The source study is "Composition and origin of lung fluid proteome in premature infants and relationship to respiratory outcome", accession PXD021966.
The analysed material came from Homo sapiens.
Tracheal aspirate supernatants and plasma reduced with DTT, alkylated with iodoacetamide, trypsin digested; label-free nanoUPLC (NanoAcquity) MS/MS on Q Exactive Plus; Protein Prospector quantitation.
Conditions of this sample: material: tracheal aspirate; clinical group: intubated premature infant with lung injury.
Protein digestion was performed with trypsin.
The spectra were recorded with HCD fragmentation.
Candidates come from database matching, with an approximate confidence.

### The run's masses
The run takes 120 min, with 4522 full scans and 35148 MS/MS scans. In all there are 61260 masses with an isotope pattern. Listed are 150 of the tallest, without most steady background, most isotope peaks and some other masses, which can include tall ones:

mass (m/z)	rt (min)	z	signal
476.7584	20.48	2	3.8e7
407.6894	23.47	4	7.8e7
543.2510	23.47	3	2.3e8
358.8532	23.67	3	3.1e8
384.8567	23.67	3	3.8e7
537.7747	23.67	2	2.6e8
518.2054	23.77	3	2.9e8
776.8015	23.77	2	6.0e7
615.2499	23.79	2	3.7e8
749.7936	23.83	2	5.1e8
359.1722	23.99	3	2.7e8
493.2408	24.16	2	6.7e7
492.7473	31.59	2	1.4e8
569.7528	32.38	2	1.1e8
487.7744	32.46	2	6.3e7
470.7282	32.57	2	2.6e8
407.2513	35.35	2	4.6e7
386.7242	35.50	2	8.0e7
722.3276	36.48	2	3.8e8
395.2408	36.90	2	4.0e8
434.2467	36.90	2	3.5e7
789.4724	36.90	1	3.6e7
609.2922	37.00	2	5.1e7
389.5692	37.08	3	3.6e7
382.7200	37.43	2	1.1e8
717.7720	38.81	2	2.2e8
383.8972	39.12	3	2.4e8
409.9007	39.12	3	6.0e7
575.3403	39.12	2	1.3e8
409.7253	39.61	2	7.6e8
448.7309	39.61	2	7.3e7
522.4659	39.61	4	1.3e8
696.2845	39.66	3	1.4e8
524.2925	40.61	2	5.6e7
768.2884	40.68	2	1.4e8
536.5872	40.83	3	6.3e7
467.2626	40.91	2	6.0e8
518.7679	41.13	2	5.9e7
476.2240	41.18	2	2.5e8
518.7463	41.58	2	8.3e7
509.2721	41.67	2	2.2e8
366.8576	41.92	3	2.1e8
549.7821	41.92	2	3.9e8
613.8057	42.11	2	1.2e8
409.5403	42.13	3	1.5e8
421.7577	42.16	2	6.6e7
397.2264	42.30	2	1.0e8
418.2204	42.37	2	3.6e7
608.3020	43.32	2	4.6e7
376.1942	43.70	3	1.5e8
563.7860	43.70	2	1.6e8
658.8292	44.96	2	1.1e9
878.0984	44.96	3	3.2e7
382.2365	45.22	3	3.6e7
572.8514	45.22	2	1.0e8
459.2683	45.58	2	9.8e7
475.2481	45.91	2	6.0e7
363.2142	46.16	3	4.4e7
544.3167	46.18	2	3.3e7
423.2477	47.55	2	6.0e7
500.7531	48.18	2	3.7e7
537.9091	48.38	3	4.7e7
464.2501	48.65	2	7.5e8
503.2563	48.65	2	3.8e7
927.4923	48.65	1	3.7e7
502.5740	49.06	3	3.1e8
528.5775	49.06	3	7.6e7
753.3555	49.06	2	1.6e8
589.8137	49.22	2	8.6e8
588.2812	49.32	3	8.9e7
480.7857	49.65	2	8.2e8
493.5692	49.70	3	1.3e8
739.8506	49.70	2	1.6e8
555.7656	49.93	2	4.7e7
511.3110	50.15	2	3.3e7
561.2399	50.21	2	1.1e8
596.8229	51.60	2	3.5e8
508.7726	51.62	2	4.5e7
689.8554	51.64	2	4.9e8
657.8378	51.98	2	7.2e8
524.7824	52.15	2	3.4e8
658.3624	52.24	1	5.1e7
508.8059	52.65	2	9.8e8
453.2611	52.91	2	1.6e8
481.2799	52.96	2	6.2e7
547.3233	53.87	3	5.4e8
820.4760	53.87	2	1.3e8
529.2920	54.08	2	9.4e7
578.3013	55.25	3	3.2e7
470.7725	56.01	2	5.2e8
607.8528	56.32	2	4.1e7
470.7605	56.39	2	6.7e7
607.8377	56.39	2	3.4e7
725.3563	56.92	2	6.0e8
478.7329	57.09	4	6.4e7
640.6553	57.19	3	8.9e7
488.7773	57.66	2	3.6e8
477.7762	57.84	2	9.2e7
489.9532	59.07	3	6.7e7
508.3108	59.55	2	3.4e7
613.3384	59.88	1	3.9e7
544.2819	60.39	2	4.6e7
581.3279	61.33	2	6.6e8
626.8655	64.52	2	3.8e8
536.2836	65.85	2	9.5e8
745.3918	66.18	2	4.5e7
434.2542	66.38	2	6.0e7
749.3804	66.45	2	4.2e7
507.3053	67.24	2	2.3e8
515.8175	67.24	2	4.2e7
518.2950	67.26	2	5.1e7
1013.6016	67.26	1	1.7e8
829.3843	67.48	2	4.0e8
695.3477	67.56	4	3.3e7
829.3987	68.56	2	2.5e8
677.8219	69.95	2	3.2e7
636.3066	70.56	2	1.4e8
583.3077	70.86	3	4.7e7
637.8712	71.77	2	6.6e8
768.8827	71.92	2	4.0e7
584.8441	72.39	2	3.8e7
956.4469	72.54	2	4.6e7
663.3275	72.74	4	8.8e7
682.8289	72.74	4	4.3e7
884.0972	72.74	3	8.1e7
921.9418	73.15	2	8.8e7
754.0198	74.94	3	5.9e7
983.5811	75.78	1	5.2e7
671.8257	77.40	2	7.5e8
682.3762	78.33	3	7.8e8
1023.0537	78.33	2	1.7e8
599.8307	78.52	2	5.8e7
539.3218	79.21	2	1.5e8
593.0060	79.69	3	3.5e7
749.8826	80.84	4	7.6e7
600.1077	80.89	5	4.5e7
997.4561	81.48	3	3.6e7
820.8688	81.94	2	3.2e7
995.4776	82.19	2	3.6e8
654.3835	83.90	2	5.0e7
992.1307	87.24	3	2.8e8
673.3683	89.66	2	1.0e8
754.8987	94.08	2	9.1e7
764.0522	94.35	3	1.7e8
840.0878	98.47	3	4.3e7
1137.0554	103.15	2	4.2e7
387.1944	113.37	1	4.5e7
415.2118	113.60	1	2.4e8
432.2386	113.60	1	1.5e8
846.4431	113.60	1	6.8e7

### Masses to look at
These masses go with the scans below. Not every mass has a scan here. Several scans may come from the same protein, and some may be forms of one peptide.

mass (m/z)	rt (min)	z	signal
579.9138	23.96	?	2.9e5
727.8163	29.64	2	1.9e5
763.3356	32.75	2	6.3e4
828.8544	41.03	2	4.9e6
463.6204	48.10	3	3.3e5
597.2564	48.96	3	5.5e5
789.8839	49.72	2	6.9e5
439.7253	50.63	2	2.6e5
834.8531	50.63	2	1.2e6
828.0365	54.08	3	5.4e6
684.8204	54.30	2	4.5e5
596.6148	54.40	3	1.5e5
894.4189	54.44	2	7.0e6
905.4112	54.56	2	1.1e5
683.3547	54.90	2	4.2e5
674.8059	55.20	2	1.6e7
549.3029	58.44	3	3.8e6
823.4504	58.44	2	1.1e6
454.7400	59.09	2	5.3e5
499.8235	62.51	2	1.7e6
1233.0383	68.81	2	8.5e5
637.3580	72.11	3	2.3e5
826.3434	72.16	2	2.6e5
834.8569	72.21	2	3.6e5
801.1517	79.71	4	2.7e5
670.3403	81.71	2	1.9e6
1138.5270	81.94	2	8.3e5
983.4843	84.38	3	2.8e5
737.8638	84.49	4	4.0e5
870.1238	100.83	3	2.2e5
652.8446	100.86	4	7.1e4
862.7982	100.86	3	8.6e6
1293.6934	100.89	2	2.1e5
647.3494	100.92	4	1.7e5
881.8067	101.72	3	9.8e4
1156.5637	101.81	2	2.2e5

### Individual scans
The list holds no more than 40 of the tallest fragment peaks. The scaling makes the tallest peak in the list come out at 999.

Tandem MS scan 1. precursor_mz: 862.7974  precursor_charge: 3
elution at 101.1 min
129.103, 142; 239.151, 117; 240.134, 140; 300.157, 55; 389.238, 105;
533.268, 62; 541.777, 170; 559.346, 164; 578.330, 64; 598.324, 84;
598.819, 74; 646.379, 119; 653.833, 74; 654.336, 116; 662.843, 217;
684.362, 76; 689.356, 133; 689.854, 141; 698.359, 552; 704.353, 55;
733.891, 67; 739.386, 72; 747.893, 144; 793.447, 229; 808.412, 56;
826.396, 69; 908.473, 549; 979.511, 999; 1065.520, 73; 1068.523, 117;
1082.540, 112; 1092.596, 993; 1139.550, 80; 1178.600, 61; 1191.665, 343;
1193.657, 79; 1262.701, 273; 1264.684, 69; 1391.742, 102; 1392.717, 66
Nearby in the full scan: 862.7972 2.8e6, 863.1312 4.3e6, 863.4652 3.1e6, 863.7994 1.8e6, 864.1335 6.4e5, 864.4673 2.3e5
Annotation:
- 389.238: y3+ +LEK
- 559.346: y5+ +GL
- 646.379: y6+ +S
- 793.447: y7+ +F
- 908.473: y8+ +D
- 979.511: y9+ +A
- 1092.596: y10+ +I
- 1191.665: y11+ +V
- 1262.701: y12+ +A
- 1391.742: y13+ +E
- 1082.540: b9+
- 541.777: b9++
- 598.324: b10++ +L
- 662.843: b11++ +E
- 698.359: b12++ +A
- 747.893: b13++ +V
- 129.103: y1-H2O+
- 239.151: b2-H2O+
- 240.134: b2-NH3+
- 578.330: b5-NH3+
- 1065.520: b9-NH3+
- 533.268: b9-NH3++
- 1178.600: b10-NH3+
- 653.833: b11-H2O++
- 689.356: b12-H2O++
- 689.854: b12-NH3++
- 739.386: b13-NH3++
- 300.157: internal-EAV
- 654.336: b11-H2O++ isotope
Candidate sequences:
1. QKPQITEEQLEAVIADFSGLLEK	confident, 99%
Protein: Alpha-fetoprotein (AFP, P02771)

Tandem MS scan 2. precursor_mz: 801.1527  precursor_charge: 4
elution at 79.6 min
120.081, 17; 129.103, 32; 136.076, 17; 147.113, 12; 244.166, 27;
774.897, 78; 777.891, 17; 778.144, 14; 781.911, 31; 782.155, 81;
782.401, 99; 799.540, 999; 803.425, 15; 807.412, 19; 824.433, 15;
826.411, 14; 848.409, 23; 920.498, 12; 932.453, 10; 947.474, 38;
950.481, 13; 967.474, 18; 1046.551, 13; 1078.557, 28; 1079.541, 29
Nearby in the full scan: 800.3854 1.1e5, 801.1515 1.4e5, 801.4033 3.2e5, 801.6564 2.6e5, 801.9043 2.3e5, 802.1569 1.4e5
Annotation:
- 147.113: y1+ +K
- 774.897: y13++
- 824.433: y14++ +V
- 848.409: b7+
- 947.474: b8+ +V
- 1046.551: b9+ +V
- 129.103: y1-H2O+
- 120.081: immonium F
- 136.076: immonium Y
Candidate sequences:
1. RPC[+57.0215]FSSLVVDETYVPPAFSDDKFIFHK	possible, 60%
Protein: Alpha-fetoprotein (AFP, P02771), if the peptide is right

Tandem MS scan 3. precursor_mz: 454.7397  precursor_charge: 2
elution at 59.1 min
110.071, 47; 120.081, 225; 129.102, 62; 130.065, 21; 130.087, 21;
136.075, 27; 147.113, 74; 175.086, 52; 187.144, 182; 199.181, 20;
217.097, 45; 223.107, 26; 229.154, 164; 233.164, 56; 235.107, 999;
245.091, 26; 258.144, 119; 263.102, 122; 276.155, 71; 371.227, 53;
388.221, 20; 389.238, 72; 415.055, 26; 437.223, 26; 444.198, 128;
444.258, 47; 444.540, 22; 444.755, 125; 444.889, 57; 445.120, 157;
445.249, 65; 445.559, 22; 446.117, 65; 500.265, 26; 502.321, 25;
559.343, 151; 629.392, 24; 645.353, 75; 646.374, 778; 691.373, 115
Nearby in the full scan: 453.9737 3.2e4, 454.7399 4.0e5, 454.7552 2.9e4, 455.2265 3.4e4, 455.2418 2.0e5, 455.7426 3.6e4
Compared with scan 1, this peptide measures about 1677.91 Da lighter. Shared peaks include that scan's y3+, y5+ and y6+.
Annotation:
- 147.113: y1+ +K
- 276.155: y2+ +E
- 389.238: y3+ +L
- 502.321: y4+ +L
- 559.343: y5+ +G
- 646.374: y6+ +S
- 263.102: b2+ +DF
- 129.102: y1-H2O+
- 130.087: y1-NH3+
- 258.144: y2-H2O+
- 371.227: y3-H2O+
- 388.221: y7-H2O++
- 245.091: b2-H2O+
- 235.107: a2+
- 120.081: immonium F
Candidate sequences:
1. DFSGLLEK	confident, 99%
Protein: Alpha-fetoprotein (AFP, P02771)

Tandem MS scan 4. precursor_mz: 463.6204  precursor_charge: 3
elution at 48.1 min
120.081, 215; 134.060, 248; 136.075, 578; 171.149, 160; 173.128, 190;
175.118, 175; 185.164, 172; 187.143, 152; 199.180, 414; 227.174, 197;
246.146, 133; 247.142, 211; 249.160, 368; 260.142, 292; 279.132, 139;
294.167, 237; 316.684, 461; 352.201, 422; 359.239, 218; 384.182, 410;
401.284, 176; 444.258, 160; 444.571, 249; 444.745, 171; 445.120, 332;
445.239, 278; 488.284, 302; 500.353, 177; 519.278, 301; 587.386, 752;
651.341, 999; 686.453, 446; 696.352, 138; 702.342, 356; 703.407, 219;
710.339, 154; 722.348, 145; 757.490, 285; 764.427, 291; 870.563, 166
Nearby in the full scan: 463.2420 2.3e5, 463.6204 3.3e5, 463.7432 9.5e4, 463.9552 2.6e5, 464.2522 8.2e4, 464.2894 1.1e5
Annotation:
- 175.118: y1+ +R
- 401.284: y3+ +IL
- 500.353: y4+ +V
- 587.386: y5+ +S
- 686.453: y6+ +V
- 757.490: y7+ +A
- 294.167: b2+ +RH
- 519.278: b4+ +PQ
- 260.142: b4++
- 316.684: b5++ +L
- 352.201: b6++ +A
Candidate sequences:
1. RHPQLAVSVILR	confident, 99%
Protein: Alpha-fetoprotein (AFP, P02771)
Another precursor seems to contribute: YLYEIAR, 2+, precursor 464.25. Ions: y3+ 359.239, y4+ 488.284, y5+ 651.341, y6+ 764.427

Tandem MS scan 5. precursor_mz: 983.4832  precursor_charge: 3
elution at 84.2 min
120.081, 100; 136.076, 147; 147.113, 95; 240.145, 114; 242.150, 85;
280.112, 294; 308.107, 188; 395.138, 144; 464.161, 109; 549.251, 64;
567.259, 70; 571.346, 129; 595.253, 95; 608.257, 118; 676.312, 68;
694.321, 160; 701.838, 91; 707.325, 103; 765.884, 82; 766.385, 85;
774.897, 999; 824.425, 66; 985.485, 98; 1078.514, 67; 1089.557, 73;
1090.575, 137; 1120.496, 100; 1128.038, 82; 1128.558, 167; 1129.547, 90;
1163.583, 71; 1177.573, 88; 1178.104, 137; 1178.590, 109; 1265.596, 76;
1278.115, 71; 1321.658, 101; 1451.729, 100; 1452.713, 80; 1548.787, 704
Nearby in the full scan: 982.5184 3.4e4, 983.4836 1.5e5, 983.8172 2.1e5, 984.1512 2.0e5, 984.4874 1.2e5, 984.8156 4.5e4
Annotation:
- 147.113: y1+ +K
- 1451.729: y12+
- 1548.787: y13+ +P
- 774.897: y13++
- 824.425: y14++ +V
- 1078.514: y18++
- 1128.038: y19++ +V
- 1177.573: y20++ +V
- 308.107: b2+ +C[+57.0215]F
- 395.138: b3+ +S
- 595.253: b5+ +SL
- 694.321: b6+ +V
- 765.884: y13-H2O++
- 766.385: y13-NH3++
- 464.161: b4-H2O+
- 676.312: b6-H2O+
- 1120.496: b10-H2O+
- 280.112: a2+
- 567.259: a5+
- 120.081: immonium F
- 136.076: immonium Y
Candidate sequences:
1. C[+57.0215]FSSLVVDETYVPPAFSDDKFIFHK	probable, 90%
Protein: Alpha-fetoprotein (AFP, P02771)

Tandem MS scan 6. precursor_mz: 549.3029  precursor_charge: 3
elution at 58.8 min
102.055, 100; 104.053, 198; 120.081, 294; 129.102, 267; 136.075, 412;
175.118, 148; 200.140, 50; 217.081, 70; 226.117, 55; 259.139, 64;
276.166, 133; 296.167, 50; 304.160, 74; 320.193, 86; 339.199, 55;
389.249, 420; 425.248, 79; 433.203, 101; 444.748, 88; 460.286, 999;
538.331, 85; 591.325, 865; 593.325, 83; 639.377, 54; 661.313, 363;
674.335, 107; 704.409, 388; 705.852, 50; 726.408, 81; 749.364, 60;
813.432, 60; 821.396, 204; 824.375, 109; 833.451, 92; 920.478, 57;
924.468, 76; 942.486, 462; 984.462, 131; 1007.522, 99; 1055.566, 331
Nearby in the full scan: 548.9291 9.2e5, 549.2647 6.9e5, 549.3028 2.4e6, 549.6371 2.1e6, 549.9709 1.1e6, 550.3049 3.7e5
Annotation:
- 175.118: y1+ +R
- 276.166: y2+ +T
- 389.249: y3+ +I
- 460.286: y4+ +A
- 591.325: y5+ +M
- 296.167: y5++
- 704.409: y6+ +L
- 833.451: y7+ +E
- 920.478: y8+ +S
- 1007.522: y9+ +S
- 200.140: b2+ +KA
- 425.248: b4+ +PQ
- 538.331: b5+ +L
- 639.377: b6+ +T
- 320.193: b6++
- 726.408: b7+ +S
- 942.486: b9+ +SE
- 1055.566: b10+ +L
- 259.139: y2-NH3+
- 924.468: b9-H2O+
- 217.081: internal-SE
- 226.117: internal-PQ
- 339.199: internal-PQL
- 102.055: immonium E
- 104.053: immonium M
Candidate sequences:
1. KAPQLTSSELMAITR	confident, 99%
Protein: Alpha-fetoprotein (AFP, P02771)

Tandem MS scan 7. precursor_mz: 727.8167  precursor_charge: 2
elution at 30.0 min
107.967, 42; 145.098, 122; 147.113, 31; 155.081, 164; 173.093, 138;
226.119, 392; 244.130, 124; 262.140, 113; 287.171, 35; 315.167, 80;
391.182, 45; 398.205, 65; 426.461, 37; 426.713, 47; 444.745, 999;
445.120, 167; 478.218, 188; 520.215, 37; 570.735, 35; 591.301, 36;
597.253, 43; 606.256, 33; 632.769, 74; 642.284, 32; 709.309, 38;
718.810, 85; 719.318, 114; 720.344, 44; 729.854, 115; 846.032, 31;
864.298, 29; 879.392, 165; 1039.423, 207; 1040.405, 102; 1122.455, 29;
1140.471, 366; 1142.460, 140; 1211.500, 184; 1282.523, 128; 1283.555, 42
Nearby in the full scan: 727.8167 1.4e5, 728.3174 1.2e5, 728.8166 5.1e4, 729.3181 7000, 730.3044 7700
Annotation:
- 147.113: y1+ +K
- 262.140: y2+ +D
- 391.182: y3+ +E
- 478.218: y4+ +S
- 591.301: y5+ +L
- 879.392: y7+ +C[+57.0215]Q
- 1039.423: y8+ +C[+57.0215]
- 520.215: y8++
- 1140.471: y9+ +T
- 570.735: y9++
- 1211.500: y10+ +A
- 606.256: y10++
- 173.093: b2+ +AT
- 244.130: b3+ +A
- 315.167: b4+ +A
- 1122.455: y9-H2O+
- 597.253: y10-H2O++
- 632.769: y11-H2O++
- 155.081: b2-H2O+
- 226.119: b3-H2O+
- 398.205: b5-H2O+
- 145.098: a2+
- 287.171: a4+
- 718.810: prec-H2O++
- 719.318: prec-H2O++ isotope
Candidate sequences:
1. ATAATC[+57.0215]C[+57.0215]QLSEDK	confident, 99%
Protein: Alpha-fetoprotein (AFP, P02771)

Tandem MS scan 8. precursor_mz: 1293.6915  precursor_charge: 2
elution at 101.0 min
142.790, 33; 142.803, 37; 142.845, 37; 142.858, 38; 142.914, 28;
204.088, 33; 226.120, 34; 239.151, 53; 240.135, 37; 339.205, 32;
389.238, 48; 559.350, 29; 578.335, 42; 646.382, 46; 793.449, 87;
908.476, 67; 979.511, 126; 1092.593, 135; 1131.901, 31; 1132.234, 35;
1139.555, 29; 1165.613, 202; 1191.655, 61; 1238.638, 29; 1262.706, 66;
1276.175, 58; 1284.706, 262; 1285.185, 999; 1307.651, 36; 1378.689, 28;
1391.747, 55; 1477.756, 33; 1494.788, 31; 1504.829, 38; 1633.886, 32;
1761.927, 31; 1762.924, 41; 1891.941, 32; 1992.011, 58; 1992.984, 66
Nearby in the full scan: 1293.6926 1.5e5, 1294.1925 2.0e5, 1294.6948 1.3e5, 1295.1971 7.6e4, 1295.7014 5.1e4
The same neutral mass as scan 1, in a different charge state and at about the same time. Recurring here: that scan's y6+, y7+, y8+, y9+, y10+, y11+, y12+ and y13+.
Annotation:
- 389.238: y3+ +LEK
- 559.350: y5+ +GL
- 646.382: y6+ +S
- 793.449: y7+ +F
- 908.476: y8+ +D
- 979.511: y9+ +A
- 1092.593: y10+ +I
- 1191.655: y11+ +V
- 1262.706: y12+ +A
- 1391.747: y13+ +E
- 1504.829: y14+ +L
- 1761.927: y16+ +EQ
- 1992.011: y18+ +TE
- 1165.613: y21++ +PQI
- 1494.788: b13+
- 239.151: b2-H2O+
- 240.135: b2-NH3+
- 578.335: b5-NH3+
- 1307.651: b11-NH3+
- 1378.689: b12-NH3+
- 1477.756: b13-NH3+
- 1284.706: prec-H2O++
- 1285.185: prec-NH3++
- 226.120: internal-PQ
- 339.205: internal-PQI
- 1762.924: y16+ isotope
Candidate sequences:
1. QKPQITEEQLEAVIADFSGLLEK	confident, 99%
Protein: Alpha-fetoprotein (AFP, P02771)

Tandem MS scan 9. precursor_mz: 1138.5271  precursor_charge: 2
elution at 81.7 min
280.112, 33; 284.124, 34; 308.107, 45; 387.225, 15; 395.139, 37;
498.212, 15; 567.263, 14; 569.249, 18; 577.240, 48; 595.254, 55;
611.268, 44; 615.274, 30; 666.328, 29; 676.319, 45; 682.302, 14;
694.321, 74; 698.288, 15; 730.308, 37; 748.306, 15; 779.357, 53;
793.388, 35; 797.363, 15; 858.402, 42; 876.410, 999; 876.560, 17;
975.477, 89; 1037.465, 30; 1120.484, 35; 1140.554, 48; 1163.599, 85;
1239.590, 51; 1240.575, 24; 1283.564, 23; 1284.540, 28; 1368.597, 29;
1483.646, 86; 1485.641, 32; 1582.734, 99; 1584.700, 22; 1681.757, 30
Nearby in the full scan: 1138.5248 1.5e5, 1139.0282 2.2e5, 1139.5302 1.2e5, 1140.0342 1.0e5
Against scan 5, this peptide measures about 672.39 Da lighter. The peaks in common include that scan's b2+, b3+, b5+ and b6+. Moved by the same mass: that scan's y12+ to 779.357 (y7+ here), y13+ to 876.410 (y8+ here).
Annotation:
- 611.268: y5+
- 682.302: y6+ +A
- 779.357: y7+ +P
- 876.410: y8+ +P
- 975.477: y9+ +V
- 1239.590: y11+ +TY
- 1483.646: y13+ +DE
- 1582.734: y14+ +V
- 308.107: b2+ +C[+57.0215]F
- 395.139: b3+ +S
- 595.254: b5+ +SL
- 694.321: b6+ +V
- 793.388: b7+ +V
- 1037.465: b9+ +DE
- 858.402: y8-H2O+
- 577.240: b5-H2O+
- 676.319: b6-H2O+
- 1283.564: b11-H2O+
- 280.112: a2+
- 567.263: a5+
- 666.328: a6+
- 387.225: internal-SSLV
- 615.274: internal-PPAFSD
Candidate sequences:
1. C[+57.0215]FSSLVVDETYVPPAFSDDK	confident, 99%
Protein: Alpha-fetoprotein (AFP, P02771)

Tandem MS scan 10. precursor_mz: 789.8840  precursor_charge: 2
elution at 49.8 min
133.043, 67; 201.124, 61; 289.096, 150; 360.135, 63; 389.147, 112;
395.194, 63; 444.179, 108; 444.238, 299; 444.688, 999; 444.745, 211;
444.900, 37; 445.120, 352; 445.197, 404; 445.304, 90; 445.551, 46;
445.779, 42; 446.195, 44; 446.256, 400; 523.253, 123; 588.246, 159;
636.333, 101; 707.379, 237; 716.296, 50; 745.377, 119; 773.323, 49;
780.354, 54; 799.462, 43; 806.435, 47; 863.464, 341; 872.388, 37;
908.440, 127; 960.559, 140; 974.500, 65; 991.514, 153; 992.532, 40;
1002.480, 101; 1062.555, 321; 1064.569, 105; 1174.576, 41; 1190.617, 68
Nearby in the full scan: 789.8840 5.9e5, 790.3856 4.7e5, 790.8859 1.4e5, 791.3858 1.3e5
Annotation:
- 395.194: y3+ +TM[+15.9949]K
- 523.253: y4+ +Q
- 636.333: y5+ +L
- 707.379: y6+ +A
- 806.435: y7+ +V
- 863.464: y8+ +G
- 991.514: y9+ +Q
- 1062.555: y10+ +A
- 1190.617: y11+ +Q
- 389.147: b3+ +DLC[+57.0215]
- 588.246: b5+ +QA
- 716.296: b6+ +Q
- 773.323: b7+ +G
- 872.388: b8+ +V
- 799.462: y8-CH4SO+
- 974.500: y9-NH3+
- 201.124: a2+
- 360.135: internal-C[+57.0215]QA
- 133.043: immonium C(cam)
Candidate sequences:
1. DLC[+57.0215]QAQGVALQTM[+15.9949]K	confident, 99%
Protein: Alpha-fetoprotein (AFP, P02771)

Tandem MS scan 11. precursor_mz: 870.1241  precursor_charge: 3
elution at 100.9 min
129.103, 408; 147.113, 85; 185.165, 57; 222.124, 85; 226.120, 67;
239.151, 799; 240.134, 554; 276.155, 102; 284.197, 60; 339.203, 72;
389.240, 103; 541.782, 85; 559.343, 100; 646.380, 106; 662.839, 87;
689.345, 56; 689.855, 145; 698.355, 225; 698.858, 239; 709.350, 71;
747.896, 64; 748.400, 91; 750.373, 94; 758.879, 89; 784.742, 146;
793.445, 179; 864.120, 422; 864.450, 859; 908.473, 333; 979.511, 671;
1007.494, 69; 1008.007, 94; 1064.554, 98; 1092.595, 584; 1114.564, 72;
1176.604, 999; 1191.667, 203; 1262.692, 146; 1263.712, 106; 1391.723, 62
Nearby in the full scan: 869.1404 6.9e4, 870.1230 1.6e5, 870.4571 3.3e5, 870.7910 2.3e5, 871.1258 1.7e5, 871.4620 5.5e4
Relative to scan 1, the neutral mass is about 21.98 Da heavier. The peaks in common include that scan's y5+, y6+, y7+, y8+, y9+, y10+, y11+ and y12+. Moved by the same mass, divided by the ion's charge: that scan's b12++ to 709.350, b13++ to 758.879.
Annotation:
- 147.113: y1+ +K
- 276.155: y2+ +E
- 389.240: y3+ +L
- 559.343: y5+ +GL
- 646.380: y6+ +S
- 793.445: y7+ +F
- 908.473: y8+ +D
- 979.511: y9+ +A
- 1092.595: y10+ +I
- 1191.667: y11+ +V
- 1262.692: y12+ +A
- 1007.494: y18++
- 1176.604: y21++ +PQI
- 784.742: y21+++
- 541.782: b9++
- 709.350: b12++ +LE[+21.9819]A
- 758.879: b13++ +V
- 129.103: y1-H2O+
- 698.355: y13-H2O++
- 698.858: y13-NH3++
- 239.151: b2-H2O+
- 240.134: b2-NH3+
- 1064.554: b9-H2O+
- 750.373: b13-NH3++
- 864.120: prec-H2O+++
- 864.450: prec-NH3+++
- 226.120: internal-PQ
- 284.197: internal-AVI
- 339.203: internal-PQI
Candidate sequences:
1. QKPQITEEQLEAVIADFSGLLEK and a sodium ion in place of a proton (+21.982 Da), position not fixed by the fragments	probable, 90%
Protein: Alpha-fetoprotein (AFP, P02771)

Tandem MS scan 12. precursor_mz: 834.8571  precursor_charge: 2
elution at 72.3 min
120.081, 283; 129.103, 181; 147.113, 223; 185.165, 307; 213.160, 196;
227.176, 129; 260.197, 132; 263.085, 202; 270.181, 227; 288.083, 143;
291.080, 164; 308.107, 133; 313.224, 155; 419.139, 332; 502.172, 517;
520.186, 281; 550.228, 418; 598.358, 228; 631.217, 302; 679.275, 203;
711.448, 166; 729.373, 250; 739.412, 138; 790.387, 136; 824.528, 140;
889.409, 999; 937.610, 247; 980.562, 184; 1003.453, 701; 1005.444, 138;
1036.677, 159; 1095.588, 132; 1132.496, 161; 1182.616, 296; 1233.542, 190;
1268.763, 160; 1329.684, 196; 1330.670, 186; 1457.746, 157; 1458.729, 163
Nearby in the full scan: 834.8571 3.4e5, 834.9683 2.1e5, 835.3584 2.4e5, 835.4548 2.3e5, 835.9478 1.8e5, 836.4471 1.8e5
Annotation:
- 147.113: y1+ +K
- 550.228: y4+ +C[+57.0215]QD
- 679.275: y5+ +E
- 889.409: y7+ +PL
- 1003.453: y8+ +N
- 1132.496: y9+ +E
- 1233.542: y10+ +T
- 308.107: b2+ +C[+57.0215]F
- 129.103: y1-H2O+
- 419.139: b3-NH3+
- 520.186: b4-NH3+
- 120.081: immonium F
Candidate sequences:
1. C[+57.0215]FQTENPLEC[+57.0215]QDK	confident, 99%
Protein: Alpha-fetoprotein (AFP, P02771)

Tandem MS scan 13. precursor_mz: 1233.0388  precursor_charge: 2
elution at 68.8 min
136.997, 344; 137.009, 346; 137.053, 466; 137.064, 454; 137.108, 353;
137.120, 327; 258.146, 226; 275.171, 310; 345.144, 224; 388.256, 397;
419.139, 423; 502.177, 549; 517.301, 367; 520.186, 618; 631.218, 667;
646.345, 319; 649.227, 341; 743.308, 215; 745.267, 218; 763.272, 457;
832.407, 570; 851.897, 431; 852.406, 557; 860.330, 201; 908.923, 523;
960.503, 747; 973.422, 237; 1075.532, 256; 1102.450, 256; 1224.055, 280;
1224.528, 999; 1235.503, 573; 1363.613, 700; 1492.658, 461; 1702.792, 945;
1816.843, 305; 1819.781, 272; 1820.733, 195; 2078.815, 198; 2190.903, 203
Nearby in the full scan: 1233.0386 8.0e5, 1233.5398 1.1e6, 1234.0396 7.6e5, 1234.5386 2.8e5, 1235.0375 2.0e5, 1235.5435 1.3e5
Annotation:
- 275.171: y2+ +QK
- 388.256: y3+ +L
- 517.301: y4+ +E
- 646.345: y5+ +E
- 832.407: y7+ +GE
- 960.503: y8+ +K
- 1075.532: y9+ +D
- 1363.613: y11+ +C[+57.0215]Q
- 1492.658: y12+ +E
- 1702.792: y14+ +PL
- 851.897: y14++
- 1816.843: y15+ +N
- 908.923: y15++
- 419.139: b3+ +C[+57.0215]FQ[-17.0265]
- 520.186: b4+ +T
- 649.227: b5+ +E
- 763.272: b6+ +N
- 860.330: b7+ +P
- 973.422: b8+ +L
- 1102.450: b9+ +E
- 2190.903: b18+
- 258.146: y2-NH3+
- 502.177: b4-H2O+
- 631.218: b5-H2O+
- 745.267: b6-H2O+
- 1224.528: prec-NH3++
- 345.144: internal-TEN
- 743.308: internal-PLEC[+57.0215]QD
- 852.406: y14++ isotope
Candidate sequences:
1. C[+57.0215]FQ[-17.0265]TENPLEC[+57.0215]QDKGEEELQK	likely, 75%
Protein: Alpha-fetoprotein (AFP, P02771), if the peptide is right

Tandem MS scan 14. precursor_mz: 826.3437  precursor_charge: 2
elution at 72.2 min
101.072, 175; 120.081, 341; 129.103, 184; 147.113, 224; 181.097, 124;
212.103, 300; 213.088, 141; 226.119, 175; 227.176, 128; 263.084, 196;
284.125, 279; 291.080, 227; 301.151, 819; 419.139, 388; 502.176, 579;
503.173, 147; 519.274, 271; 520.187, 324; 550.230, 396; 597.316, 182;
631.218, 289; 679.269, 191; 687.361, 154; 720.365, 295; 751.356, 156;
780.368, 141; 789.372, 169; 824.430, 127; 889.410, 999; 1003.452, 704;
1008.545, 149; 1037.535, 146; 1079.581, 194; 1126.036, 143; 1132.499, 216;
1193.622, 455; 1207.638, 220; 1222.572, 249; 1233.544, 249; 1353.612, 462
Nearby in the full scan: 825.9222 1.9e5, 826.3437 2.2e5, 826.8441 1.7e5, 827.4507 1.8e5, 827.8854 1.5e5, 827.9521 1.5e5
Against scan 12, the neutral mass is about 17.03 Da lighter. Shared peaks include that scan's y1+, y4+, y5+, y7+, y8+, y9+ and y10+. Moved by the same mass: that scan's b2+ to 291.080.
Annotation:
- 147.113: y1+ +K
- 550.230: y4+ +C[+57.0215]QD
- 679.269: y5+ +E
- 889.410: y7+ +PL
- 1003.452: y8+ +N
- 1132.499: y9+ +E
- 1233.544: y10+ +T
- 291.080: b2+ +C[+39.9949]F
- 419.139: b3+ +Q
- 520.187: b4+ +T
- 129.103: y1-H2O+
- 502.176: b4-H2O+
- 631.218: b5-H2O+
- 263.084: a2+
- 212.103: internal-NP
- 101.072: immonium Q
- 120.081: immonium F
Candidate sequences:
1. C[+39.9949]FQTENPLEC[+57.0215]QDK	likely, 75%
Protein: Alpha-fetoprotein (AFP, P02771), if the peptide is right

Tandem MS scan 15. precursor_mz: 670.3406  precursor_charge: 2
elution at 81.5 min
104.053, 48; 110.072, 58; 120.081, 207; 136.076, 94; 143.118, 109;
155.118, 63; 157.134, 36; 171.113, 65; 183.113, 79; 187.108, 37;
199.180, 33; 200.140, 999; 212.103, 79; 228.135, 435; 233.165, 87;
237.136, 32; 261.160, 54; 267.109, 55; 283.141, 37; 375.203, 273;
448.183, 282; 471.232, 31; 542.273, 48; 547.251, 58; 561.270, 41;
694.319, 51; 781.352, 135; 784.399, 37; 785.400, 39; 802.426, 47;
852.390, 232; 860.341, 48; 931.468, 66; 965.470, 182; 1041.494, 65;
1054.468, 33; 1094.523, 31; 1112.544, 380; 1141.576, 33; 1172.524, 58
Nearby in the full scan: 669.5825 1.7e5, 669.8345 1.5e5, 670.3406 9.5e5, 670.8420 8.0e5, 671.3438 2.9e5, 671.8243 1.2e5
Annotation:
- 448.183: y3+ +HEY
- 547.251: y4+ +V
- 694.319: y5+ +F
- 781.352: y6+ +S
- 852.390: y7+ +A
- 965.470: y8+ +L
- 1112.544: y9+ +F
- 228.135: b2+ +NI
- 375.203: b3+ +F
- 1094.523: y9-H2O+
- 1141.576: b10-NH3+
- 200.140: a2+
- 233.165: internal-IF-CO
- 237.136: internal-VH
- 261.160: internal-IF
- 267.109: internal-HE
- 471.232: internal-SFVH
- 110.072: immonium H
- 120.081: immonium F
- 136.076: immonium Y
Candidate sequences:
1. NIFLASFVHEY	confident, 99%
Protein: Alpha-fetoprotein (AFP, P02771)

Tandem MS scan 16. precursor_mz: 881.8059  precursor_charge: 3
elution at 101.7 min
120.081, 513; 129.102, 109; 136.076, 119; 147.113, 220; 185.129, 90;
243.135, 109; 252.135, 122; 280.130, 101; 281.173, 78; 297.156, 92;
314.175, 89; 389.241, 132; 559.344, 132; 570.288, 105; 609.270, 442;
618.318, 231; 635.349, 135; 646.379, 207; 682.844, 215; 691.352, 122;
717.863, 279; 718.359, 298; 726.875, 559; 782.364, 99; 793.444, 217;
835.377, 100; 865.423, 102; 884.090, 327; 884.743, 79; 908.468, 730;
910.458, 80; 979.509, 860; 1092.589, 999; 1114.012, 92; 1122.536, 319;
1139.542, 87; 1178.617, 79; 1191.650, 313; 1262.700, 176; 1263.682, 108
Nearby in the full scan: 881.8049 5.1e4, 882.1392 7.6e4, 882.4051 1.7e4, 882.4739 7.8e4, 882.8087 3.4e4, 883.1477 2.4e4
Against scan 1, this peptide measures about 57.03 Da heavier. Recurring here: scan 1's y5+, y6+, y7+, y8+, y9+, y10+, y11+ and y12+. Shifted by that mass, divided by the ion's charge: scan 1's b9++ to 570.288, b11++ to 691.352, b12++ to 726.875.
Annotation:
- 147.113: y1+ +K
- 389.241: y3+ +LE
- 559.344: y5+ +GL
- 646.379: y6+ +S
- 793.444: y7+ +F
- 908.468: y8+ +D
- 979.509: y9+ +A
- 1092.589: y10+ +I
- 1191.650: y11+ +V
- 1262.700: y12+ +A
- 570.288: b9++
- 691.352: b11++ +LE
- 726.875: b12++ +A
- 129.102: y1-H2O+
- 297.156: b2-NH3+
- 635.349: b5-NH3+
- 1122.536: b9-NH3+
- 618.318: b10-NH3++
- 682.844: b11-NH3++
- 717.863: b12-H2O++
- 718.359: b12-NH3++
- 185.129: internal-IA
- 243.135: internal-LE
- 120.081: immonium F
Candidate sequences:
1. QK[+57.0215]PQITEEQLEAVIADFSGLLEK	possible, 55%
2. [+57.0215]-QKPQITEEQLEAVIADFSGLLEK	unlikely, 10%
Protein: Alpha-fetoprotein (AFP, P02771), if the peptide is right

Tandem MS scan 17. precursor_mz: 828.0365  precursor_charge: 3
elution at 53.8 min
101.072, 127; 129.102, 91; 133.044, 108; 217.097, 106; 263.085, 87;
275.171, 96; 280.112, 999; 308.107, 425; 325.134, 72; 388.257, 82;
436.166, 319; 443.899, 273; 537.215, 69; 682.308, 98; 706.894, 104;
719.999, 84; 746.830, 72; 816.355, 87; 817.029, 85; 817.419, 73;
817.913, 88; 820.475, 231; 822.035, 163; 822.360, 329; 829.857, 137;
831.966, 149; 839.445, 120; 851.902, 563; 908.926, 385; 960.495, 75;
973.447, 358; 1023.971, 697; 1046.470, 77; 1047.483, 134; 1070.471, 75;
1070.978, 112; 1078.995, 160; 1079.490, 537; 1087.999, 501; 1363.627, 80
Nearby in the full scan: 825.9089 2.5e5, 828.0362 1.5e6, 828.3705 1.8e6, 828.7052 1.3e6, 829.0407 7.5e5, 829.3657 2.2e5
Compared with scan 12, this peptide measures about 813.39 Da heavier. Recurring here: that scan's b2+. Moved by the same mass: that scan's y1+ to 960.495 (y8+ here), y4+ to 1363.627 (y11+ here).
Annotation:
- 275.171: y2+ +QK
- 388.257: y3+ +L
- 960.495: y8+
- 1363.627: y11+ +C[+57.0215]QD
- 682.308: y11++
- 746.830: y12++ +E
- 851.902: y14++ +PL
- 908.926: y15++ +N
- 973.447: y16++ +E
- 1023.971: y17++ +T
- 1087.999: y18++ +Q
- 308.107: b2+ +C[+57.0215]F
- 436.166: b3+ +Q
- 537.215: b4+ +T
- 129.102: y1-H2O+
- 1078.995: y18-H2O++
- 1079.490: y18-NH3++
- 133.044: a1+
- 280.112: a2+
- 822.035: prec-H2O+++
- 822.360: prec-NH3+++
- 101.072: immonium Q
Candidate sequences:
1. C[+57.0215]FQTENPLEC[+57.0215]QDKGEEELQK	confident, 99%
Protein: Alpha-fetoprotein (AFP, P02771)

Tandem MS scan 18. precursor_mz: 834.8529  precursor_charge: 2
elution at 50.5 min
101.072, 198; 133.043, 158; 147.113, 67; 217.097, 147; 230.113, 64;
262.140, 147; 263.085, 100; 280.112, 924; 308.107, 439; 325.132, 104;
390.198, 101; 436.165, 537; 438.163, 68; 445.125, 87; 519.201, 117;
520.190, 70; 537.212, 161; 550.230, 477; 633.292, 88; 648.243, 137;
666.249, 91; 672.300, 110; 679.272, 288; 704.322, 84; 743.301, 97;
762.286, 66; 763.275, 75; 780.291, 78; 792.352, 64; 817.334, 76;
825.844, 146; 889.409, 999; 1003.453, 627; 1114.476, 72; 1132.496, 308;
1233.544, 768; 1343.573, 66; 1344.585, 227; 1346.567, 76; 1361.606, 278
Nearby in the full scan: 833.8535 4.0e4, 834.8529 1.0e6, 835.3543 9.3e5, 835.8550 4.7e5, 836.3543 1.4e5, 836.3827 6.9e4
The same precursor as scan 12, but 22 min earlier. Recurring here: that scan's b2+, y1+, y4+, y5+, y7+, y8+, y9+ and y10+.
Annotation:
- 147.113: y1+ +K
- 262.140: y2+ +D
- 390.198: y3+ +Q
- 550.230: y4+ +C[+57.0215]
- 679.272: y5+ +E
- 792.352: y6+ +L
- 889.409: y7+ +P
- 1003.453: y8+ +N
- 1132.496: y9+ +E
- 1233.544: y10+ +T
- 1361.606: y11+ +Q
- 308.107: b2+ +C[+57.0215]F
- 436.165: b3+ +Q
- 537.212: b4+ +T
- 666.249: b5+ +E
- 780.291: b6+ +N
- 1114.476: y9-H2O+
- 1344.585: y11-NH3+
- 672.300: y11-H2O++
- 519.201: b4-H2O+
- 520.190: b4-NH3+
- 648.243: b5-H2O+
- 762.286: b6-H2O+
- 763.275: b6-NH3+
- 133.043: a1+
- 280.112: a2+
- 825.844: prec-H2O++
- 230.113: internal-QT
- 743.301: internal-PLEC[+57.0215]QD
- 101.072: immonium Q
Candidate sequences:
1. C[+57.0215]FQTENPLEC[+57.0215]QDK	confident, 99%
Protein: Alpha-fetoprotein (AFP, P02771)

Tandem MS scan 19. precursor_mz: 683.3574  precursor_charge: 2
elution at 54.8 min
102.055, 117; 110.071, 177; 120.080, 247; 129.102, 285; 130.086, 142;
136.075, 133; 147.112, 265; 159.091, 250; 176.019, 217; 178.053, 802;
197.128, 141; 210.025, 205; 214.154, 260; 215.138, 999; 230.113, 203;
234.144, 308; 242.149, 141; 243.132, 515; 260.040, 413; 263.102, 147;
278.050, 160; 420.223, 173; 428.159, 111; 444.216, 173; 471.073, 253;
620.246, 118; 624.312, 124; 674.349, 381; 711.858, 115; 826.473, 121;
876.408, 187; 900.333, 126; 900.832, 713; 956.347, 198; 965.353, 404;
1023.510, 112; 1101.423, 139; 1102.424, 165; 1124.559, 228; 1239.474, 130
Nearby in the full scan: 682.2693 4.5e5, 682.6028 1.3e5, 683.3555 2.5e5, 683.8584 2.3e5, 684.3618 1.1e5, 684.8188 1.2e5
Annotation:
- 1023.510: y9+
- 1124.559: y10+ +T
- 242.149: b2+ +QL
- 214.154: a2+
- 674.349: prec-H2O++
- 102.055: immonium E
Candidate sequences:
1. QLTSSELM[+15.9949]AITR	unlikely, 25%
Protein: Alpha-fetoprotein (AFP, P02771), if the peptide is right

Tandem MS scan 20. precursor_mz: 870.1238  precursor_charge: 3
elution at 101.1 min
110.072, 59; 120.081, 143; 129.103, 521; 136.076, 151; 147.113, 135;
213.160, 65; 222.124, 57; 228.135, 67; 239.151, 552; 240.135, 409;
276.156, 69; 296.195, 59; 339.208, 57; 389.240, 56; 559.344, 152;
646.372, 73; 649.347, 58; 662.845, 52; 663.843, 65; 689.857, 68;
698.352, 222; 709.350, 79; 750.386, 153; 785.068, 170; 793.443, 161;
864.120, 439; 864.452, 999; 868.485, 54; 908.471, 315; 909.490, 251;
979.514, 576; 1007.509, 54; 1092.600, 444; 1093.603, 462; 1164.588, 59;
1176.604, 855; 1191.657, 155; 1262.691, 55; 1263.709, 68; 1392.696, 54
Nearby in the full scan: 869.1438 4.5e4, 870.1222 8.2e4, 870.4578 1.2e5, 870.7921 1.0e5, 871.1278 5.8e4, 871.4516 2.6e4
The same precursor as scan 11 and at about the same time. Recurring here: that scan's y7+, y8+, y9+, y10+, y11+, y12+, y18++ and y21++.
Annotation:
- 147.113: y1+ +K
- 276.156: y2+ +E
- 389.240: y3+ +L
- 559.344: y5+ +GL
- 646.372: y6+ +S
- 793.443: y7+ +F
- 908.471: y8+ +D
- 979.514: y9+ +A
- 1092.600: y10+ +I
- 1191.657: y11+ +V
- 1262.691: y12+ +A
- 1007.509: y18++
- 1176.604: y21++ +PQI
- 709.350: b12++
- 129.103: y1-H2O+
- 698.352: y13-H2O++
- 239.151: b2-H2O+
- 240.135: b2-NH3+
- 864.120: prec-H2O+++
- 864.452: prec-NH3+++
- 213.160: internal-VI
- 120.081: immonium F
- 1093.603: y10+ isotope
Candidate sequences:
1. QKPQITEEQLEAVIADFSGLLEK with a sodium ion in place of a proton (+21.982 Da) (unlocalised)	probable, 90%
Protein: Alpha-fetoprotein (AFP, P02771)

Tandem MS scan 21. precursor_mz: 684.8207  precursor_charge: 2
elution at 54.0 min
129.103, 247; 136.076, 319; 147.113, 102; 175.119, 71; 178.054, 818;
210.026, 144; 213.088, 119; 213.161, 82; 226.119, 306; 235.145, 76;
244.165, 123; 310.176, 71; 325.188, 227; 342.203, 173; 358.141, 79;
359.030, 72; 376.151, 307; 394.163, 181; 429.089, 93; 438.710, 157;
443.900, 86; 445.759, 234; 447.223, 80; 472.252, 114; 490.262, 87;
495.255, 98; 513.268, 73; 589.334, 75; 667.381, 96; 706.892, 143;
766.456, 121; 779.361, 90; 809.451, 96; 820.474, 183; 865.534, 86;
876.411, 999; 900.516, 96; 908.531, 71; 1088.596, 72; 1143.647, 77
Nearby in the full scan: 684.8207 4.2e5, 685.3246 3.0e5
Annotation:
- 147.113: y1+ +K
- 779.361: y7+
- 876.411: y8+ +P
- 438.710: y8++
- 394.163: b3+ +ETY
- 129.103: y1-H2O+
- 213.088: b2-H2O+
- 376.151: b3-H2O+
- 136.076: immonium Y
Candidate sequences:
1. ETYVPPAFSDDK	probable, 85%
Protein: Alpha-fetoprotein (AFP, P02771)

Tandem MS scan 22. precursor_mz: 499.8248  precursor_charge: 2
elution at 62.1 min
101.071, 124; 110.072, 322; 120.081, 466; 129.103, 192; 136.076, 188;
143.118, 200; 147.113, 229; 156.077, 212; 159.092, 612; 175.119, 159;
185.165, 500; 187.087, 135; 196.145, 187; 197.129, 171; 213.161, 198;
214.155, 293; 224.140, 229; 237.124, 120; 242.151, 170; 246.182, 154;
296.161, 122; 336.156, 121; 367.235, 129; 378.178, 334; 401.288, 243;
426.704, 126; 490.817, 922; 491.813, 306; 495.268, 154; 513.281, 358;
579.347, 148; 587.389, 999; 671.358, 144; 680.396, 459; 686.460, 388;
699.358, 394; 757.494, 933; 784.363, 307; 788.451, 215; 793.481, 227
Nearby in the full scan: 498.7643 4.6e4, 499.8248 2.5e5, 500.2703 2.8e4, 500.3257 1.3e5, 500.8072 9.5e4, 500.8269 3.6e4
Against scan 4, this peptide measures about 390.20 Da lighter. Shared peaks include that scan's y1+, y3+, y5+, y6+ and y7+.
Annotation:
- 175.119: y1+ +R
- 401.288: y3+ +IL
- 587.389: y5+ +SV
- 686.460: y6+ +V
- 757.494: y7+ +A
- 242.151: b2+ +QL
- 224.140: b2-H2O+
- 296.161: b3-NH3+
- 101.071: a1+
- 214.155: a2+
- 490.817: prec-H2O++
Candidate sequences:
1. QLAVSVILR	confident, 99%
Protein: Alpha-fetoprotein (AFP, P02771)

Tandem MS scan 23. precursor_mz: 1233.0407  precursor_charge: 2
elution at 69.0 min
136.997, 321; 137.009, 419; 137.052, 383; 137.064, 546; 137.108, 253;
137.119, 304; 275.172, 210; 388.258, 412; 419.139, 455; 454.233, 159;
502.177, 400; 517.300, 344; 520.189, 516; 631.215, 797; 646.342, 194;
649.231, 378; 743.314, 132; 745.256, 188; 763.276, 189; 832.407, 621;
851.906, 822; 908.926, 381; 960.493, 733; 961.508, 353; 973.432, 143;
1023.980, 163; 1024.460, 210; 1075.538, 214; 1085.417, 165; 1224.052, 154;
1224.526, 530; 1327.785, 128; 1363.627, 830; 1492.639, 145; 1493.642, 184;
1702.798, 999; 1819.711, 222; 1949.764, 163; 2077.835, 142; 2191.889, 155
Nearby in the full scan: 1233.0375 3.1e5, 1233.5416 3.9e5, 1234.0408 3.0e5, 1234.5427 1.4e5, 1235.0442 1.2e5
Relative to scan 17, the neutral mass is about 17.02 Da lighter. The peaks in common include scan 17's y2+, y3+, y8+, y11+, y14++, y15++, y16++ and y17++. Moved by the same mass: scan 17's b3+ to 419.139, b4+ to 520.189.
Annotation:
- 275.172: y2+ +QK
- 388.258: y3+ +L
- 517.300: y4+ +E
- 646.342: y5+ +E
- 832.407: y7+ +GE
- 960.493: y8+ +K
- 1075.538: y9+ +D
- 1363.627: y11+ +C[+57.0215]Q
- 1702.798: y14+ +PLE
- 851.906: y14++
- 908.926: y15++ +N
- 973.432: y16++ +E
- 1023.980: y17++ +T
- 419.139: b3+ +C[+57.0215]FQ[-17.0265]
- 520.189: b4+ +T
- 649.231: b5+ +E
- 763.276: b6+ +N
- 1819.711: b15+
- 2077.835: b17+ +EE
- 502.177: b4-H2O+
- 631.215: b5-H2O+
- 745.256: b6-H2O+
- 1085.417: b9-NH3+
- 1224.052: prec-H2O++
- 1224.526: prec-NH3++
- 454.233: internal-ENPL
Candidate sequences:
1. C[+57.0215]FQ[-17.0265]TENPLEC[+57.0215]QDKGEEELQK	likely, 75%
Protein: Alpha-fetoprotein (AFP, P02771), if the peptide is right

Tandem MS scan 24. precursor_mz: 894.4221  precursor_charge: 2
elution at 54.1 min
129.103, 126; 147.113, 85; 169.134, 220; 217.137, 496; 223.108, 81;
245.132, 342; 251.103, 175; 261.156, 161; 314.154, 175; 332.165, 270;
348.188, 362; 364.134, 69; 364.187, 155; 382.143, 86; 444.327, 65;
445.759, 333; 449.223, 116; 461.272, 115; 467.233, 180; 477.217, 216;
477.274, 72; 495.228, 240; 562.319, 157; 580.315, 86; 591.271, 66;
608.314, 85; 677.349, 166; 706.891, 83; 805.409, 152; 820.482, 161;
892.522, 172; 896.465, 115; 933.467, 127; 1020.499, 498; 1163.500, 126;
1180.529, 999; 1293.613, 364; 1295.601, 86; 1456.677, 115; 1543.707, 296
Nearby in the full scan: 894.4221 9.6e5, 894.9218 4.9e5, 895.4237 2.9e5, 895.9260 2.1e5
Annotation:
- 147.113: y1+ +K
- 261.156: y2+ +N
- 348.188: y3+ +S
- 461.272: y4+ +L
- 562.319: y5+ +T
- 677.349: y6+ +D
- 805.409: y7+ +Q
- 933.467: y8+ +Q
- 467.233: y8++
- 1020.499: y9+ +S
- 1180.529: y10+ +C[+57.0215]
- 1293.613: y11+ +I
- 1456.677: y12+ +Y
- 1543.707: y13+ +S
- 245.132: b2+ +IM
- 332.165: b3+ +S
- 495.228: b4+ +Y
- 608.314: b5+ +I
- 129.103: y1-H2O+
- 1163.500: y10-NH3+
- 314.154: b3-H2O+
- 477.217: b4-H2O+
- 217.137: a2+
- 580.315: a5+
- 223.108: internal-SY-CO
- 251.103: internal-SY
- 364.134: internal-MSY-H2O
- 364.187: internal-SYI
- 382.143: internal-MSY
Candidate sequences:
1. IMSYIC[+57.0215]SQQDTLSNK	confident, 99%
Protein: Alpha-fetoprotein (AFP, P02771)

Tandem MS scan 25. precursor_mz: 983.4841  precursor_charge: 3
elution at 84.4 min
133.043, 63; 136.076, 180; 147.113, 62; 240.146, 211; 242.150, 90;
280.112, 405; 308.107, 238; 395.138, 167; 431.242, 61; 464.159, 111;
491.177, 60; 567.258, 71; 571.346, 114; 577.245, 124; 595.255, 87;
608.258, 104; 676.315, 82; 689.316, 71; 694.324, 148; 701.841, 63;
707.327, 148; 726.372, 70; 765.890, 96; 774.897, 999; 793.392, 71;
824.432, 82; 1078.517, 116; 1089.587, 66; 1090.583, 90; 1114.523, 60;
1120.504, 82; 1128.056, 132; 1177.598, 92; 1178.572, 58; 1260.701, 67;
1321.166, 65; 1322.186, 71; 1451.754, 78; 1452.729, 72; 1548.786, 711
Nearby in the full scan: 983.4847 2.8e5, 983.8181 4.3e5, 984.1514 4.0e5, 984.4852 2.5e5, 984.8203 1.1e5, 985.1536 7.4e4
The same precursor as scan 5 and at about the same time. Recurring here: scan 5's b6+, y1+, y13+, y13++, y14++, y18++, y19++ and y20++.
Annotation:
- 147.113: y1+ +K
- 431.242: y3+ +FH
- 726.372: y12++
- 1548.786: y13+ +P
- 774.897: y13++
- 824.432: y14++ +V
- 1078.517: y18++
- 1128.056: y19++ +V
- 1177.598: y20++ +V
- 1321.166: y23++ +SSL
- 308.107: b2+ +C[+57.0215]F
- 395.138: b3+ +S
- 595.255: b5+ +SL
- 694.324: b6+ +V
- 793.392: b7+ +V
- 765.890: y13-H2O++
- 464.159: b4-H2O+
- 577.245: b5-H2O+
- 676.315: b6-H2O+
- 1120.504: b10-H2O+
- 133.043: a1+
- 280.112: a2+
- 567.258: a5+
- 136.076: immonium Y
Candidate sequences:
1. C[+57.0215]FSSLVVDETYVPPAFSDDKFIFHK	probable, 90%
Protein: Alpha-fetoprotein (AFP, P02771)

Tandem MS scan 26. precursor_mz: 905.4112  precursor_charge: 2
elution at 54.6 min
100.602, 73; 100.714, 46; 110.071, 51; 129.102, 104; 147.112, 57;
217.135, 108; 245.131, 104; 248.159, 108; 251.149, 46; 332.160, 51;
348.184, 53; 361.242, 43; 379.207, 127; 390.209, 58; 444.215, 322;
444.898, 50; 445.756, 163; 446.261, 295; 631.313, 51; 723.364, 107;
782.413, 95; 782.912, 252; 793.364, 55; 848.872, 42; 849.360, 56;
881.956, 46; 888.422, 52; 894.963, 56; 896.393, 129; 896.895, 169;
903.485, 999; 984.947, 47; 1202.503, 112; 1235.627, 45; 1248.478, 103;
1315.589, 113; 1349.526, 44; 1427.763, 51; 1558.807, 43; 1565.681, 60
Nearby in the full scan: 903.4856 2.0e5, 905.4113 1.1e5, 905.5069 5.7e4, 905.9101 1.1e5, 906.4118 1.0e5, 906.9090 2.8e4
Compared with scan 24, the neutral mass is about 21.98 Da heavier. Recurring here: that scan's b2+, b3+, y1+ and y3+. Shifted by that mass: that scan's y10+ to 1202.503, y11+ to 1315.589, y13+ to 1565.681.
Annotation:
- 147.112: y1+ +K
- 348.184: y3+ +SN
- 1202.503: y10+
- 1315.589: y11+ +I
- 1565.681: y13+ +SY
- 848.872: y14++ +M
- 245.131: b2+ +IM
- 332.160: b3+ +S
- 1248.478: b10+
- 1349.526: b11+ +T
- 129.102: y1-H2O+
- 217.135: a2+
- 896.393: prec-H2O++
- 896.895: prec-NH3++
Candidate sequences:
1. IMSYIC[+57.0215]SQQDTLSNK, carrying a sodium ion in place of a proton (+21.982 Da) at an undetermined site	probable, 90%
Protein: Alpha-fetoprotein (AFP, P02771)

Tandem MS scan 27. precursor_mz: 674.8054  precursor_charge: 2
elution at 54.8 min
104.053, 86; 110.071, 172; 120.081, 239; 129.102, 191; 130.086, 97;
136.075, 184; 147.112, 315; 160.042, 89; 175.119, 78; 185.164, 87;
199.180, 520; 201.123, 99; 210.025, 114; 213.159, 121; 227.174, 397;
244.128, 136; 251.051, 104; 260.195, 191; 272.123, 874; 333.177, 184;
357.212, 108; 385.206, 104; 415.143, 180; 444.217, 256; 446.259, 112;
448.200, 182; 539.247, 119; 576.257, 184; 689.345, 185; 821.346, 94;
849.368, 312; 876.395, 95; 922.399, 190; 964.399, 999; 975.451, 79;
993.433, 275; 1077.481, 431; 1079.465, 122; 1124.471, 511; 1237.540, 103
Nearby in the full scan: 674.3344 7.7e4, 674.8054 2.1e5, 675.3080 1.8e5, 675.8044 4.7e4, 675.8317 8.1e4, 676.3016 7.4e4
Annotation:
- 147.112: y1+ +K
- 333.177: y3+ +GE
- 448.200: y4+ +D
- 576.257: y5+ +Q
- 689.345: y6+ +L
- 849.368: y7+ +C[+57.0215]
- 964.399: y8+ +D
- 1077.481: y9+ +L
- 539.247: y9++
- 272.123: b3+ +GDV
- 385.206: b4+ +L
- 129.102: y1-H2O+
- 130.086: y1-NH3+
- 244.128: a3+
- 357.212: a4+
- 185.164: internal-VL-CO
- 213.159: internal-VL
Candidate sequences:
1. GDVLDC[+57.0215]LQDGEK	confident, 99%
Protein: Alpha-fetoprotein (AFP, P02771)

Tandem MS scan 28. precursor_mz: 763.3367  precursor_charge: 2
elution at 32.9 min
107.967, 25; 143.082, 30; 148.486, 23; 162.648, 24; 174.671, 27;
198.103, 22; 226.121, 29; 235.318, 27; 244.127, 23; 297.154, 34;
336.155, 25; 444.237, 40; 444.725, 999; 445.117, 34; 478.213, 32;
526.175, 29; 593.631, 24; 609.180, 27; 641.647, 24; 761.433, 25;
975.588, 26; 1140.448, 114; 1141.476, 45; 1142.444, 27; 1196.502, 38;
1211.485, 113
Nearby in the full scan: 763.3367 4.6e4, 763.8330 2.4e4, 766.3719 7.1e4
Relative to scan 7, this peptide measures about 71.04 Da heavier. Shared peaks include that scan's y4+, y9+ and y10+. Moved by the same mass: scan 7's b2+ to 244.127 (b3+ here).
Annotation:
- 478.213: y4+
- 1140.448: y9+
- 1211.485: y10+ +A
- 143.082: b2+ +AA
- 244.127: b3+ +T
- 226.121: b3-H2O+
- 297.154: b4-H2O+
Candidate sequences:
1. AATAATC[+57.0215]C[+57.0215]QLSEDK	probable, 90%
Protein: Alpha-fetoprotein (AFP, P02771)

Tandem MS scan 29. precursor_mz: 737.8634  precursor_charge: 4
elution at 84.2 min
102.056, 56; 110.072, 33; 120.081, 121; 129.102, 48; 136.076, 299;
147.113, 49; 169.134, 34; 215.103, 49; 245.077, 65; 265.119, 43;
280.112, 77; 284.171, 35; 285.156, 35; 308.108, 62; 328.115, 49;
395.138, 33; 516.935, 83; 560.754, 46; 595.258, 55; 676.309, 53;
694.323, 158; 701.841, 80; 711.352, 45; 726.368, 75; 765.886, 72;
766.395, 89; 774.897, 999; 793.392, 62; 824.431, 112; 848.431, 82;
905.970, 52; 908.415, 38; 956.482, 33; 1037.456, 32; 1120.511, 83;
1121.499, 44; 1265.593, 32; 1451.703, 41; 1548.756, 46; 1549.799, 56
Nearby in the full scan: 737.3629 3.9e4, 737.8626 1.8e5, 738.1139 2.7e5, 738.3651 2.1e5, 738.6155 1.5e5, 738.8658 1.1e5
Same neutral mass as scan 5, at another charge and at about the same time. Recurring here: scan 5's b3+, b5+, b6+, y1+, y12+, y13+, y13++ and y14++.
Annotation:
- 147.113: y1+ +K
- 284.171: y2+ +H
- 1451.703: y12+
- 726.368: y12++
- 1548.756: y13+ +P
- 774.897: y13++
- 516.935: y13+++
- 824.431: y14++ +V
- 905.970: y15++ +Y
- 956.482: y16++ +T
- 308.108: b2+ +C[+57.0215]F
- 395.138: b3+ +S
- 595.258: b5+ +SL
- 694.323: b6+ +V
- 793.392: b7+ +V
- 908.415: b8+ +D
- 1037.456: b9+ +E
- 129.102: y1-H2O+
- 765.886: y13-H2O++
- 766.395: y13-NH3++
- 676.309: b6-H2O+
- 1120.511: b10-H2O+
- 280.112: a2+
- 215.103: internal-VD
- 245.077: internal-DE
- 265.119: internal-TY
- 102.056: immonium E
- 110.072: immonium H
- 120.081: immonium F
- 136.076: immonium Y
Candidate sequences:
1. C[+57.0215]FSSLVVDETYVPPAFSDDKFIFHK	confident, 99%
Protein: Alpha-fetoprotein (AFP, P02771)

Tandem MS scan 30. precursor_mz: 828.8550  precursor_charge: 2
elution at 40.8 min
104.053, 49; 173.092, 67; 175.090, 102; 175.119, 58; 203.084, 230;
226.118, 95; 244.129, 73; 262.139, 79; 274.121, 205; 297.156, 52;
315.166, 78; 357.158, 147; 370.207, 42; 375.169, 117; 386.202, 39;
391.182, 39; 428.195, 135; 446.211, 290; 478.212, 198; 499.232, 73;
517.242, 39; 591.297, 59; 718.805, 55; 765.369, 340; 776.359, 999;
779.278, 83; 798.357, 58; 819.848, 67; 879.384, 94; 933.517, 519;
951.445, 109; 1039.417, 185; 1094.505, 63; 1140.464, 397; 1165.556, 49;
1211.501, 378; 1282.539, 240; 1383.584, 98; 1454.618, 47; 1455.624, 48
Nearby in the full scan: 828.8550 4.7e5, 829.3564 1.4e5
Compared with scan 28, this peptide measures about 131.04 Da heavier. Recurring here: that scan's y4+, y9+ and y10+. Shifted by that mass: that scan's b2+ to 274.121 (b3+ here), b3+ to 375.169 (b4+ here).
Annotation:
- 262.139: y2+ +DK
- 391.182: y3+ +E
- 478.212: y4+ +S
- 591.297: y5+ +L
- 879.384: y7+ +C[+57.0215]Q
- 1039.417: y8+ +C[+57.0215]
- 1140.464: y9+ +T
- 1211.501: y10+ +A
- 1282.539: y11+ +A
- 1383.584: y12+ +T
- 1454.618: y13+ +A
- 203.084: b2+ +MA
- 274.121: b3+ +A
- 375.169: b4+ +T
- 517.242: b6+ +AA
- 244.129: y2-H2O+
- 718.805: y13-H2O++
- 357.158: b4-H2O+
- 428.195: b5-H2O+
- 499.232: b6-H2O+
- 175.090: a2+
- 819.848: prec-H2O++
- 173.092: internal-AT
- 315.166: internal-AATA
- 104.053: immonium M
- 1455.624: y13+ isotope
Candidate sequences:
1. MAATAATC[+57.0215]C[+57.0215]QLSEDK	confident, 99%
Protein: Alpha-fetoprotein (AFP, P02771)

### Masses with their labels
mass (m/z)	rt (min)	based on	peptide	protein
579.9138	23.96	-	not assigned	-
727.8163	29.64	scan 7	ATAATC[+57.0215]C[+57.0215]QLSEDK	AFP
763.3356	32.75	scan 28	AATAATC[+57.0215]C[+57.0215]QLSEDK	AFP
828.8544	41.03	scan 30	MAATAATC[+57.0215]C[+57.0215]QLSEDK	AFP
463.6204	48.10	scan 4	RHPQLAVSVILR	AFP
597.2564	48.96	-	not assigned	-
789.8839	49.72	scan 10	DLC[+57.0215]QAQGVALQTM[+15.9949]K	AFP
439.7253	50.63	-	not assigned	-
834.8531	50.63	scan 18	C[+57.0215]FQTENPLEC[+57.0215]QDK	AFP
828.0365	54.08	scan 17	C[+57.0215]FQTENPLEC[+57.0215]QDKGEEELQK	AFP
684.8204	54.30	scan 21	ETYVPPAFSDDK	AFP
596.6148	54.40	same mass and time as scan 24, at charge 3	IMSYIC[+57.0215]SQQDTLSNK	AFP
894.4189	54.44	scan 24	IMSYIC[+57.0215]SQQDTLSNK	AFP
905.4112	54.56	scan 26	IMSYIC[+57.0215]SQQDTLSNK with a sodium ion in place of a proton (+21.982 Da); the site is not settled	AFP
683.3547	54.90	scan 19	QLTSSELM[+15.9949]AITR (only a guess)	AFP, if the peptide is right
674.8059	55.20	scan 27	GDVLDC[+57.0215]LQDGEK	AFP
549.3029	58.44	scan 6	KAPQLTSSELMAITR	AFP
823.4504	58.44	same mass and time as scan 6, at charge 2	KAPQLTSSELMAITR	AFP
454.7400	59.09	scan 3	DFSGLLEK	AFP
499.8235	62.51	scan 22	QLAVSVILR	AFP
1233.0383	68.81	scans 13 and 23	C[+57.0215]FQ[-17.0265]TENPLEC[+57.0215]QDKGEEELQK (uncertain)	AFP, if the peptide is right
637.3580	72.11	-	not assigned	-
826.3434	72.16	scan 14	C[+39.9949]FQTENPLEC[+57.0215]QDK (uncertain)	AFP, if the peptide is right
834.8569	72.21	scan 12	C[+57.0215]FQTENPLEC[+57.0215]QDK	AFP
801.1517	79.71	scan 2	RPC[+57.0215]FSSLVVDETYVPPAFSDDKFIFHK (uncertain)	AFP, if the peptide is right
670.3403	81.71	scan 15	NIFLASFVHEY	AFP
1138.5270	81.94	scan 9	C[+57.0215]FSSLVVDETYVPPAFSDDK	AFP
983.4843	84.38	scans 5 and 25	C[+57.0215]FSSLVVDETYVPPAFSDDKFIFHK	AFP
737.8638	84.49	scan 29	C[+57.0215]FSSLVVDETYVPPAFSDDKFIFHK	AFP
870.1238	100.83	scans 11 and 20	QKPQITEEQLEAVIADFSGLLEK with a sodium ion in place of a proton (+21.982 Da) (unlocalised)	AFP
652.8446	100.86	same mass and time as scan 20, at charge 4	QKPQITEEQLEAVIADFSGLLEK and a sodium ion in place of a proton (+21.982 Da), position not fixed by the fragments	AFP
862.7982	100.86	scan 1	QKPQITEEQLEAVIADFSGLLEK	AFP
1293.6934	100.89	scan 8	QKPQITEEQLEAVIADFSGLLEK	AFP
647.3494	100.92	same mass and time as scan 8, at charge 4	QKPQITEEQLEAVIADFSGLLEK	AFP
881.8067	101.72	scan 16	QK[+57.0215]PQITEEQLEAVIADFSGLLEK (uncertain)	AFP, if the peptide is right
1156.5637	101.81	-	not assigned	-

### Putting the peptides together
- Scans 1, 3, 4, 5, 6, 7, 8, 9, 10, 11, 12, 15, 17, 18, 20, 21, 22, 24, 25, 26, 27, 28, 29 and 30: 17 peptides of Alpha-fetoprotein (AFP, P02771). These scans cover residues 272-298, 348-358, 361-372, 384-403, 438-452, 454-468, 511-549 and 559-581 of its 609 residues. Scans 2, 13, 14, 16, 19 and 23 may belong here too.